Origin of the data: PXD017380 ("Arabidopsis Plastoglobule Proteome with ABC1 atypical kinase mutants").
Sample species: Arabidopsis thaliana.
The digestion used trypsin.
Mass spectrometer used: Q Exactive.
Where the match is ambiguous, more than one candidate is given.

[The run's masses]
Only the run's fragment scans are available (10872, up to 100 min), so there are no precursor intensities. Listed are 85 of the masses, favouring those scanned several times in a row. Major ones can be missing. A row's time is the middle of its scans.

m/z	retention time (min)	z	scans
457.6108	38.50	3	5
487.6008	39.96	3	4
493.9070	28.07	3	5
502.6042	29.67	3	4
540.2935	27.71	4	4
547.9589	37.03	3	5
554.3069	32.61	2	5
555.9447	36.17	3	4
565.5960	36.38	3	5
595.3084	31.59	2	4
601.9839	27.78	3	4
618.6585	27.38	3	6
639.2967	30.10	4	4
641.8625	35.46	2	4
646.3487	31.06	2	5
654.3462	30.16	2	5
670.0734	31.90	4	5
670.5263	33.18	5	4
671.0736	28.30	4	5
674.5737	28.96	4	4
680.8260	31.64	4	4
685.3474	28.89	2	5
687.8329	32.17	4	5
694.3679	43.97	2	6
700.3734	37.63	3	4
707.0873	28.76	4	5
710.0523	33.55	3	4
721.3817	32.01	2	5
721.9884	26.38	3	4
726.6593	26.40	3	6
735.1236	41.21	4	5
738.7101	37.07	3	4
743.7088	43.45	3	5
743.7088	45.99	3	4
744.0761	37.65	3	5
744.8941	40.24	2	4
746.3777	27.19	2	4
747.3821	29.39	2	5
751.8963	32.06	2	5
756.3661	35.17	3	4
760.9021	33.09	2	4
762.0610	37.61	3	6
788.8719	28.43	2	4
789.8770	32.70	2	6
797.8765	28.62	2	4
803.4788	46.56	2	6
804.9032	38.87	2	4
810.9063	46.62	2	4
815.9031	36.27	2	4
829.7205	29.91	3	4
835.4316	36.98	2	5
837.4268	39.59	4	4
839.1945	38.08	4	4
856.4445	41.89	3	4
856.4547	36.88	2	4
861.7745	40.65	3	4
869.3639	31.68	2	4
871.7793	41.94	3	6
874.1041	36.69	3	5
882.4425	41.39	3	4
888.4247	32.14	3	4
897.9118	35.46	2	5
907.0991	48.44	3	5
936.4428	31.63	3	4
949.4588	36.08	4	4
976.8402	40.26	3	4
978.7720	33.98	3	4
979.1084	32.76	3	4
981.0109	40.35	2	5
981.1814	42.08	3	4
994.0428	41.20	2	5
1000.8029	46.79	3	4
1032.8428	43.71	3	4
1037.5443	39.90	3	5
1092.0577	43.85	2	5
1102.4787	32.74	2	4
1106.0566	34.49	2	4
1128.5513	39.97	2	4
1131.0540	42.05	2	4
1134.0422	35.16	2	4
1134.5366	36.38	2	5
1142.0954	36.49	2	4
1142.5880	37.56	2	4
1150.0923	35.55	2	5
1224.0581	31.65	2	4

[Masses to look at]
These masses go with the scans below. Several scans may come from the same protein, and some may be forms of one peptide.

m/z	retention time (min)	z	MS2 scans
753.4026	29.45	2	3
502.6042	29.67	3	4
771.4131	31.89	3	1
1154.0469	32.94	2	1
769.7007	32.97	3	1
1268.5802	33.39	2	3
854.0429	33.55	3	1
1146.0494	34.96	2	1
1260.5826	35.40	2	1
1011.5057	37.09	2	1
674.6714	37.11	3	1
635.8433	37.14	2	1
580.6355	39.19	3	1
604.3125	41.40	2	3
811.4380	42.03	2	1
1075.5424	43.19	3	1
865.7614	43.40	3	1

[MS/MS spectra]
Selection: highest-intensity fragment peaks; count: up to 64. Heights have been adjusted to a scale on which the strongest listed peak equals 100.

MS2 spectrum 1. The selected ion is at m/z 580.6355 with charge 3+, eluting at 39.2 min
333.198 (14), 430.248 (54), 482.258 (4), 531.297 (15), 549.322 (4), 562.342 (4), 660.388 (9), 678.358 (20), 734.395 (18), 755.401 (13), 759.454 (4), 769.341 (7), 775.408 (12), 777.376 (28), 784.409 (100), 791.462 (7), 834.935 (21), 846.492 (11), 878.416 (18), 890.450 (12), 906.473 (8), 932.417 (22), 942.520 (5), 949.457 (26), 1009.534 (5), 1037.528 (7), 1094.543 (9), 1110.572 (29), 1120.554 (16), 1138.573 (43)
Best hit: ATGFRPGFDIFTPWK (very strong, 99%)
From: Uncharacterized protein At2g34460, chloroplastic (At2g34460, Q8H124)
Fragment assignments:
y2 333.198
y3 430.248
y4 531.297
y5 678.358
y6 791.462
y7 906.473
y9 1110.572
y13(2+) 784.409
y14(2+) 834.935
b9 949.457
y13-H2O(2+) 775.408
b9-NH3 932.417

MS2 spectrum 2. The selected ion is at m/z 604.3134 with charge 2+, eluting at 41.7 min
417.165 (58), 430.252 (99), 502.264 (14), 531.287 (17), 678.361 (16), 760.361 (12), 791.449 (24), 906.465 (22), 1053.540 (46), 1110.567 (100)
Compared with scan 1, the neutral mass is about 532.27 Da lighter. Recurring here: that scan's y3, y4, y5, y6, y7 and y9.
Best hit: PGFDIFTPWK (very strong, 99%)
From: Uncharacterized protein At2g34460, chloroplastic (At2g34460, Q8H124)
Fragment assignments:
y3 430.252
y4 531.287
y5 678.361
y6 791.449
y7 906.465
y8 1053.540
y9 1110.567
b7-H2O 760.361

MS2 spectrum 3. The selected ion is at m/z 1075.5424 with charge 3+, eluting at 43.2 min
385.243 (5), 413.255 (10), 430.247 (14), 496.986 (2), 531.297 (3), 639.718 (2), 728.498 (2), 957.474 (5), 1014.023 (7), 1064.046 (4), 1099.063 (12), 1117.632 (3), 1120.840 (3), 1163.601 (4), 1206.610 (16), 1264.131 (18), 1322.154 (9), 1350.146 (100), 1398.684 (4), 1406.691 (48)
Best hit: LAEVIGDDSQAVIC(cam)ATGFR(me)PGFDIFTPWK (very weak, 25%) / LAEVIGDDSQAVIC(cam)ATGFRPGFD(me)IFTPWK (very weak, 10%) / none of these (moderate, 65%)
The doubt is over which residue is modified.
From: Uncharacterized protein At2g34460, chloroplastic (At2g34460, Q8H124), if the peptide is right
Fragment assignments (best match):
y3 430.247
y4 531.297
y16(2+) 957.474
y17(2+) 1014.023
y19(2+) 1099.063
y21(2+) 1206.610
y22(2+) 1264.131
y24(2+) 1350.146
y25(2+) 1406.691

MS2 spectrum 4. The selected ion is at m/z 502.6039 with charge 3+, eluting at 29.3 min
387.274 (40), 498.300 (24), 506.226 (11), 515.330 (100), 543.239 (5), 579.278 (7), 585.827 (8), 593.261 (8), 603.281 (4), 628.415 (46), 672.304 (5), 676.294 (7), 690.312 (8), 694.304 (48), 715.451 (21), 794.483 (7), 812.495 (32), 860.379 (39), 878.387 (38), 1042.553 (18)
Best hit: TSFKDDPSLQIVR (very strong, 99%)
From: Uncharacterized protein At2g34460, chloroplastic (At2g34460, Q8H124)
Fragment assignments:
y3 387.274
y4 515.330
y5 628.415
y6 715.451
y7 812.495
y9 1042.553
y10(2+) 585.827
b5 579.278
b6 694.304
b8 878.387
y4-NH3 498.300
y7-H2O 794.483
b6-H2O 676.294
b8-H2O 860.379
int FKDD 506.226

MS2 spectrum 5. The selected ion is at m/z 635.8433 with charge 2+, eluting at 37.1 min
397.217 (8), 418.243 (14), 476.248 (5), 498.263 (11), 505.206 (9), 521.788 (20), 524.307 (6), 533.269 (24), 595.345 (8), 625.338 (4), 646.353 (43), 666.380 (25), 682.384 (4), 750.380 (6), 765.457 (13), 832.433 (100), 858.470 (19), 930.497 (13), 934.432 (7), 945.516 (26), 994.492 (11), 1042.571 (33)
Best hit: IDPLWLDTAAR (very strong, 99%)
From: Phosphoglycerate mutase family protein (At3g60440, F4JBU0)
Fragment assignments:
y4 418.243
y5 533.269
y6 646.353
y7 832.433
y8 945.516
y9 1042.571
y9(2+) 521.788
b5 625.338

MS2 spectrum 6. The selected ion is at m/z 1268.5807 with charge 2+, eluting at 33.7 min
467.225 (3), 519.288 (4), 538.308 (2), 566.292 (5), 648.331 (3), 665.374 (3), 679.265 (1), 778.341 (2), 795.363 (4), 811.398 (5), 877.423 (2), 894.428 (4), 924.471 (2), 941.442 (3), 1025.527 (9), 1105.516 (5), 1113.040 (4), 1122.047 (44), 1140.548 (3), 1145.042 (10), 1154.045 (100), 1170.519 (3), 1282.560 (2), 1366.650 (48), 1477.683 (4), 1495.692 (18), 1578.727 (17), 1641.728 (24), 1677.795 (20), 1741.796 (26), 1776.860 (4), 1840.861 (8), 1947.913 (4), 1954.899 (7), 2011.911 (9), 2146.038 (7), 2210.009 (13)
Best hit: NDPPTGNVVM(ox)EPEDTLYEGSISR (very strong, 99%)
From: Uncharacterized protein At2g34460, chloroplastic (At2g34460, Q8H124)
Fragment assignments:
y5 519.288
y6 648.331
y7 811.398
y8 924.471
y9 1025.527
y10 1140.548
y12 1366.650
y13 1495.692
y15 1741.796
y16 1840.861
y17 1954.899
y18 2011.911
y20 2210.009
y20(2+) 1105.516
y21(2+) 1154.045
b8 795.363
b9 894.428
b11 1170.519
y13-H2O 1477.683
y14-CH4SO 1578.727
y15-CH4SO 1677.795
y16-CH4SO 1776.860
y20-CH4SO 2146.038
y21-CH4SO(2+) 1122.047
y21-H2O(2+) 1145.042
b7-NH3 679.265
b8-NH3 778.341
int PPTGN 467.225
int PPTGNV 566.292

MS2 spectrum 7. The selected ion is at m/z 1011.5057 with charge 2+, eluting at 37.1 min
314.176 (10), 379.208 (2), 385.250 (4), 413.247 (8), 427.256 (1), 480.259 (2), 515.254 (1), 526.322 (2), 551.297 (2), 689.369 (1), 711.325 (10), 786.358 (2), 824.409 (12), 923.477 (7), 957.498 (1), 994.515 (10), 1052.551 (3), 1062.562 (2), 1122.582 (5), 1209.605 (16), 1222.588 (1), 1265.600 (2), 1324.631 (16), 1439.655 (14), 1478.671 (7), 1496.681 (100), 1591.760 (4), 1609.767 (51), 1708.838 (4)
Best hit: LAEVIGDDSQAVIC(cam)ATGFR (very strong, 99%)
From: Uncharacterized protein At2g34460, chloroplastic (At2g34460, Q8H124)
Fragment assignments:
y3 379.208
y4 480.259
y5 551.297
y6 711.325
y7 824.409
y8 923.477
y9 994.515
y10 1122.582
y11 1209.605
y12 1324.631
y13 1439.655
y14 1496.681
y15 1609.767
y16 1708.838
b3 314.176
b5 526.322
y14-H2O 1478.671
y15-H2O 1591.760

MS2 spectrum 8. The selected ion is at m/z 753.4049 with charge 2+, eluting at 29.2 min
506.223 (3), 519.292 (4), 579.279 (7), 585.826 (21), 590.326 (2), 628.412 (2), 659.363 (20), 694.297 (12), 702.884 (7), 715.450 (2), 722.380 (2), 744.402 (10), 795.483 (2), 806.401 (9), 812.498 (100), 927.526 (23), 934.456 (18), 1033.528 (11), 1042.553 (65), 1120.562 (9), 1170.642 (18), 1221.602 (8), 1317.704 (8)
Same neutral mass as scan 4, in a different charge state and at about the same time. Shared peaks include that scan's b5, b6, y5, y6, y7, y9 and y10(2+).
Best hit: TSFKDDPSLQIVR (very strong, 99%)
From: Uncharacterized protein At2g34460, chloroplastic (At2g34460, Q8H124)
Fragment assignments:
y5 628.412
y6 715.450
y7 812.498
y8 927.526
y9 1042.553
y10 1170.642
y10(2+) 585.826
y11 1317.704
y11(2+) 659.363
y12(2+) 702.884
b5 579.279
b6 694.297
y7-NH3 795.483
precursor-H2O(2+) 744.402
int FKDD 506.223

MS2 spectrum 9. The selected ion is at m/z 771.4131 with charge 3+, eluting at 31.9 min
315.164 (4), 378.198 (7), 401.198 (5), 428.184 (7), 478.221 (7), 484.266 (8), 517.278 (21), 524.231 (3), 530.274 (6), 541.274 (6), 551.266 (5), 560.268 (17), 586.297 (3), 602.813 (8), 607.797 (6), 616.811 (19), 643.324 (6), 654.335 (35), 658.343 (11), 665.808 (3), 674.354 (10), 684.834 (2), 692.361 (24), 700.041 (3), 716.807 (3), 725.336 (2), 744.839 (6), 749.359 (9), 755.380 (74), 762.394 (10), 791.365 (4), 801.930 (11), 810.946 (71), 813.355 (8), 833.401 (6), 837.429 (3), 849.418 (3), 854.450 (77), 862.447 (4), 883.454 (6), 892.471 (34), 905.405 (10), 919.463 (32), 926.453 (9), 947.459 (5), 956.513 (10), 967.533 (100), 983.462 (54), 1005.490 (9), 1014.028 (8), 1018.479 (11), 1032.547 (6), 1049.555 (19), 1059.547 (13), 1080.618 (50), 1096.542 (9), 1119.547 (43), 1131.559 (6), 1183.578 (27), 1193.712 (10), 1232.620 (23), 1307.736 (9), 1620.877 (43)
Best hit: TLADKYPSENLLLVTHGEGVR (very strong, 99%)
From: Phosphoglycerate mutase family protein (At3g60440, F4JBU0)
Fragment assignments:
y5 517.278
y6 654.335
y7 755.380
y7(2+) 378.198
y8 854.450
y9 967.533
y9(2+) 484.266
y10 1080.618
y11 1193.712
y12 1307.736
y15 1620.877
y15(2+) 810.946
y16(2+) 892.471
y17(2+) 956.513
y18(2+) 1014.028
y19(2+) 1049.555
y19(3+) 700.041
b4 401.198
b6 692.361
b9 1005.490
b10 1119.547
b10(2+) 560.268
b11 1232.620
b11(2+) 616.811
y8-NH3 837.429
y15-H2O(2+) 801.930
y16-H2O(2+) 883.454
b6-H2O 674.354
b10-H2O(2+) 551.266
b11-H2O(2+) 607.797
int ADK 315.164

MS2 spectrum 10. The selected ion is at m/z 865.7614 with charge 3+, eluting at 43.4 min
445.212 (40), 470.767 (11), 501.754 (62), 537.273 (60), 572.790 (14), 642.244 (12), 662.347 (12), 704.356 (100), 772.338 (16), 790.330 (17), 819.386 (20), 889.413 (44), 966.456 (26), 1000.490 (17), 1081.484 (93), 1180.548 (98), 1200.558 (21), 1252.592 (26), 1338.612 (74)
Best hit: C(cam)IQTASEVIAALSAVDFDPNATSSK (strong, 90%)
From: Phosphoglycerate mutase family protein (At3g60440, F4JBU0)
Fragment assignments:
y7 704.356
y8 819.386
y9 966.456
y10 1081.484
y11 1180.548
y13 1338.612
b7 790.330
b8 889.413
b7-H2O 772.338

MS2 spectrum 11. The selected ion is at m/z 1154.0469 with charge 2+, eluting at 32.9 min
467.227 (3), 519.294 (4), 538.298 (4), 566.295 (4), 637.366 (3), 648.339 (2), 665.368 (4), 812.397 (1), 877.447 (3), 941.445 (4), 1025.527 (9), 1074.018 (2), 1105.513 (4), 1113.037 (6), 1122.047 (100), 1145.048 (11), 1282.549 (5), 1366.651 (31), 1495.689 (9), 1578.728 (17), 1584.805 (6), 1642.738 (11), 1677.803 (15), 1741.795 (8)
Against scan 6, this peptide measures about 229.07 Da lighter. Shared peaks include scan 6's y5, y6, y9, y12, y13, y15 and y20(2+). Shifted by that mass: that scan's b8 to 566.295 (b6 here), b9 to 665.368 (b7 here), b11 to 941.445 (b9 here).
Best hit: PPTGNVVM(ox)EPEDTLYEGSISR (strong, 90%)
From: Uncharacterized protein At2g34460, chloroplastic (At2g34460, Q8H124)
Fragment assignments:
y5 519.294
y6 648.339
y9 1025.527
y12 1366.651
y13 1495.689
y14 1642.738
y15 1741.795
y20(2+) 1105.513
b5 467.227
b6 566.295
b7 665.368
b8 812.397
b9 941.445
b12 1282.549
y14-CH4SO 1578.728
y15-CH4SO 1677.803
b9-CH4SO 877.447
a6 538.298
a7 637.366
precursor-CH4SO(2+) 1122.047
precursor-H2O(2+) 1145.048

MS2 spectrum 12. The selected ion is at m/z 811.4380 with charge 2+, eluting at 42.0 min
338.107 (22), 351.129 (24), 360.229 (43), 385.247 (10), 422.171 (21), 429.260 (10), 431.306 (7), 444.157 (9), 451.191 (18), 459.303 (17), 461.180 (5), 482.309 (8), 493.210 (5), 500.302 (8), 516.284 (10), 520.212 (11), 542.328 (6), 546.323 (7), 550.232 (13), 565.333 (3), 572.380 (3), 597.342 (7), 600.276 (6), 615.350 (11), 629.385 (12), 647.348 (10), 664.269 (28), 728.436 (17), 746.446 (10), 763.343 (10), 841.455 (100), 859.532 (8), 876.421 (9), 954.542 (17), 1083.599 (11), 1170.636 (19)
Best hit: FVLVSSILVNGAAM(ox)GQ (very strong, 99%)
From: Uncharacterized protein At2g34460, chloroplastic (At2g34460, Q8H124)
Fragment assignments:
y3 351.129
y4 422.171
y5 493.210
y6 550.232
y7 664.269
y8 763.343
y9 876.421
b3 360.229
b4 459.303
b5 546.323
b7 746.446
b8 859.532
y7-CH4SO 600.276
b6-H2O 615.350
b7-H2O 728.436
a4 431.306

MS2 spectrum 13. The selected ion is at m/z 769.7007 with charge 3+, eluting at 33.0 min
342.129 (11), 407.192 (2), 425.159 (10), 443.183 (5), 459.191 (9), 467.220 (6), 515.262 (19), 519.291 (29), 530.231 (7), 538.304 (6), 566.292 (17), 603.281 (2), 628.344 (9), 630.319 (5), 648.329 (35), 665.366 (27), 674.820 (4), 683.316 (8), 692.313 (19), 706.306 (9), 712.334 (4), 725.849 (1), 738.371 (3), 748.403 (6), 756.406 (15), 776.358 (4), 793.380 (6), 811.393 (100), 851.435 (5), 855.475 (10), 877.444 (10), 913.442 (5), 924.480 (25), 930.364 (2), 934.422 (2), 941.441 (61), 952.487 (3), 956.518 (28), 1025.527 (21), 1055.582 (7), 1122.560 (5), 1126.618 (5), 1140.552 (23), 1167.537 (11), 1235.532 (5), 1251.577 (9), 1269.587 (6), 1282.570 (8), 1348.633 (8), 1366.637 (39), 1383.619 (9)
Same neutral mass as scan 11, in a different charge state and at about the same time. Recurring here: scan 11's b6, b7, b9, b12, y5, y6, y9 and y12.
Best hit: PPTGNVVM(ox)EPEDTLYEGSISR (very strong, 99%)
From: Uncharacterized protein At2g34460, chloroplastic (At2g34460, Q8H124)
Fragment assignments:
y5 519.291
y6 648.329
y7 811.393
y8 924.480
y9 1025.527
y10 1140.552
y11 1269.587
y12 1366.637
b5 467.220
b6 566.292
b7 665.366
b9 941.441
b11 1167.537
b12 1282.570
b13 1383.619
y6-H2O 630.319
y7-H2O 793.380
y10-H2O 1122.560
y11-H2O 1251.577
y12-H2O 1348.633
y12-H2O(2+) 674.820
b8-CH4SO 748.403
b9-CH4SO 877.444
a9 913.442
int PED 342.129

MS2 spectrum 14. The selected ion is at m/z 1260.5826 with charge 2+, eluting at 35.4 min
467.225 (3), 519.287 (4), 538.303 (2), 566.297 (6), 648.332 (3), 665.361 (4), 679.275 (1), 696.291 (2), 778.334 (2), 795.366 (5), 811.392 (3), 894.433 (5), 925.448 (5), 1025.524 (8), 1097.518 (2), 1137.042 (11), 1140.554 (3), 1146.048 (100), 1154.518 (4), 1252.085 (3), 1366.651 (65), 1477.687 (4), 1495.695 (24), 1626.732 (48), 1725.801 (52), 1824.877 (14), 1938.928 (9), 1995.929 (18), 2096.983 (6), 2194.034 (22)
Against scan 6, the neutral mass is about 16.00 Da lighter. Shared peaks include scan 6's b9, y5, y6, y7, y9, y10, y12 and y13. Shifted by that mass: that scan's b11 to 1154.518, y15 to 1725.801, y16 to 1824.877, y17 to 1938.928, y18 to 1995.929.
Best hit: NDPPTGNVVMEPEDTLYEGSISR (very strong, 99%)
From: Uncharacterized protein At2g34460, chloroplastic (At2g34460, Q8H124)
Fragment assignments:
y5 519.287
y6 648.332
y7 811.392
y9 1025.524
y10 1140.554
y12 1366.651
y13 1495.695
y14 1626.732
y15 1725.801
y16 1824.877
y17 1938.928
y18 1995.929
y19 2096.983
y20 2194.034
y20(2+) 1097.518
y21(2+) 1146.048
b7 696.291
b8 795.366
b9 894.433
b11 1154.518
y13-H2O 1477.687
y21-H2O(2+) 1137.042
b7-NH3 679.275
b8-NH3 778.334
int PPTGN 467.225
int PPTGNV 566.297

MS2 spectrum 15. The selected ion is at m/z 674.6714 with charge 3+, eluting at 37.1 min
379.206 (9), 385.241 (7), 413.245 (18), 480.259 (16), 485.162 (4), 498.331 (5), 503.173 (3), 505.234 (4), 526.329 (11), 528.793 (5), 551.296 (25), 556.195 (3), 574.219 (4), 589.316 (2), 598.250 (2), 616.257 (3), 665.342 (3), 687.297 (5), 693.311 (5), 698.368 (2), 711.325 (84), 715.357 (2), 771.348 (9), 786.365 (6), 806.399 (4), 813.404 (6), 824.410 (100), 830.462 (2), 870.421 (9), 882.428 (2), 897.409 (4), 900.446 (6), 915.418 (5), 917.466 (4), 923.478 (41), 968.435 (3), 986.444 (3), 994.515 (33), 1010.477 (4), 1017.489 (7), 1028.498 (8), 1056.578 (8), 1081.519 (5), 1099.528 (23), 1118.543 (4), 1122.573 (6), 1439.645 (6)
The same neutral mass as scan 7, in a different charge state and at about the same time. The peaks in common include that scan's y4, y5, y6, y7, y8, y9, y10 and y13.
Best hit: LAEVIGDDSQAVIC(cam)ATGFR (very strong, 99%)
From: Uncharacterized protein At2g34460, chloroplastic (At2g34460, Q8H124)
Fragment assignments:
y3 379.206
y4 480.259
y5 551.296
y6 711.325
y7 824.410
y8 923.478
y9 994.515
y10 1122.573
y13 1439.645
b4 413.245
b5 526.329
b7 698.368
b8 813.404
b9 900.446
b10 1028.498
b11 1099.528
y6-H2O 693.311
y7-H2O 806.399
b9-H2O 882.428
b10-H2O 1010.477
b11-H2O 1081.519
a5 498.331

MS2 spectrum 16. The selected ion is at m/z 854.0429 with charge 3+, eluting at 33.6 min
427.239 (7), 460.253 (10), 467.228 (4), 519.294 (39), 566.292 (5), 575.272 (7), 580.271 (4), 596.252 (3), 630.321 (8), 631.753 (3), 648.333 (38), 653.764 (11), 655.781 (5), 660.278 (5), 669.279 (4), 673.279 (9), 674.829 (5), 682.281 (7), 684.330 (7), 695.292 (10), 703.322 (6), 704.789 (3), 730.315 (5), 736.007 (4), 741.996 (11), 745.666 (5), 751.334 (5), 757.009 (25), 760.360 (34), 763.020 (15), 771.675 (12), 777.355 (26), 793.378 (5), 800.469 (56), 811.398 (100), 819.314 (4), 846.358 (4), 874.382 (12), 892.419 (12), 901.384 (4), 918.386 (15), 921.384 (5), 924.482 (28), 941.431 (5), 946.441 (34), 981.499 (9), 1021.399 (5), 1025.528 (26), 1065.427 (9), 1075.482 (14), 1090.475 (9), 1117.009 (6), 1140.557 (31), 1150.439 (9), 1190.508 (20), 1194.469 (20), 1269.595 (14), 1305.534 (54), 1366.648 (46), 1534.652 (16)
Compared with scan 6, the neutral mass is about 23.96 Da heavier. Shared peaks include scan 6's y5, y6, y7, y8, y9, y10 and y12. Moved by the same mass: that scan's b8 to 819.314, b9 to 918.386, b11 to 1194.469.
Best hit: NDPPTGNVVM(ox)EPEDTLYEGSISR plus an aluminium ion in place of three protons (+23.958 Da), site not determined (strong, 90%)
From: Uncharacterized protein At2g34460, chloroplastic (At2g34460, Q8H124)
Fragment assignments:
y5 519.294
y6 648.333
y7 811.398
y8 924.482
y9 1025.528
y10 1140.557
y11 1269.595
y12 1366.648
b8 819.314
b9 918.386
b10 1065.427
b11 1194.469
y6-H2O 630.321
y7-H2O 793.378
y12-H2O(2+) 674.829
int PPTGN 467.228
int PPTGNV 566.292

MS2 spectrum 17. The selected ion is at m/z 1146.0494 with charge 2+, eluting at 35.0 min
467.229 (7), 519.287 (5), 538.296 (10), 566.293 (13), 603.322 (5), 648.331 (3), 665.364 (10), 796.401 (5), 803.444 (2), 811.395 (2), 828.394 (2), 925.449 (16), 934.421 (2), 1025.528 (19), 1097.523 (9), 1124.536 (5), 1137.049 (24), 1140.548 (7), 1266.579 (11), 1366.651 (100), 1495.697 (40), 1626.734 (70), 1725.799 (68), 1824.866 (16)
Against scan 11, this peptide measures about 15.99 Da lighter. Recurring here: that scan's b5, b6, b7, y5, y6, y9, y12 and y13. Shifted by that mass: that scan's b8 to 796.401, b9 to 925.449, b12 to 1266.579, y14 to 1626.734, y15 to 1725.799.
Best hit: PPTGNVVMEPEDTLYEGSISR (very strong, 99%)
From: Uncharacterized protein At2g34460, chloroplastic (At2g34460, Q8H124)
Fragment assignments:
y5 519.287
y6 648.331
y7 811.395
y9 1025.528
y10 1140.548
y12 1366.651
y13 1495.697
y14 1626.734
y15 1725.799
y16 1824.866
y20(2+) 1097.523
b5 467.229
b6 566.293
b7 665.364
b8 796.401
b9 925.449
b12 1266.579
a6 538.296
precursor-H2O(2+) 1137.049

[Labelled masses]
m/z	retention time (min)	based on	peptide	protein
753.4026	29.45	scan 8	TSFKDDPSLQIVR	At2g34460
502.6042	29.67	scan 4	TSFKDDPSLQIVR	At2g34460
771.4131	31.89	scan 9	TLADKYPSENLLLVTHGEGVR	Phosphoglycerate mutase family protein (F4JBU0)
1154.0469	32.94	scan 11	PPTGNVVM(ox)EPEDTLYEGSISR	At2g34460
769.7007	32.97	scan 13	PPTGNVVM(ox)EPEDTLYEGSISR	At2g34460
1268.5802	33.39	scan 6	NDPPTGNVVM(ox)EPEDTLYEGSISR	At2g34460
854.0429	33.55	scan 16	NDPPTGNVVM(ox)EPEDTLYEGSISR with an aluminium ion in place of three protons (+23.958 Da); the site is not settled	At2g34460
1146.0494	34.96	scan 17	PPTGNVVMEPEDTLYEGSISR	At2g34460
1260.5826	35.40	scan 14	NDPPTGNVVMEPEDTLYEGSISR	At2g34460
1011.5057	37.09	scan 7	LAEVIGDDSQAVIC(cam)ATGFR	At2g34460
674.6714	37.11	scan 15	LAEVIGDDSQAVIC(cam)ATGFR	At2g34460
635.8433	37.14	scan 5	IDPLWLDTAAR	Phosphoglycerate mutase family protein (F4JBU0)
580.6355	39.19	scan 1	ATGFRPGFDIFTPWK	At2g34460
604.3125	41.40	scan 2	PGFDIFTPWK	At2g34460
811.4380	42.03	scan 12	FVLVSSILVNGAAM(ox)GQ	At2g34460
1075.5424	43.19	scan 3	LAEVIGDDSQAVIC(cam)ATGFR(me)PGFDIFTPWK (only a guess)	At2g34460, if the peptide is right
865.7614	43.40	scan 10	C(cam)IQTASEVIAALSAVDFDPNATSSK	Phosphoglycerate mutase family protein (F4JBU0)

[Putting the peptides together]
- Scans 1, 2, 4, 6, 7, 8, 11, 12, 13, 14, 15, 16 and 17: 7 peptides of Uncharacterized protein At2g34460, chloroplastic (At2g34460, Q8H124). These scans cover residues 85-97, 107-135, 156-171 and 214-236 of its 280 residues. Scan 3 may belong here too.
- Scans 5, 9 and 10: 3 peptides of Phosphoglycerate mutase family protein (At3g60440, F4JBU0). These scans cover residues 50-60, 100-124 and 209-229 of its 291 residues.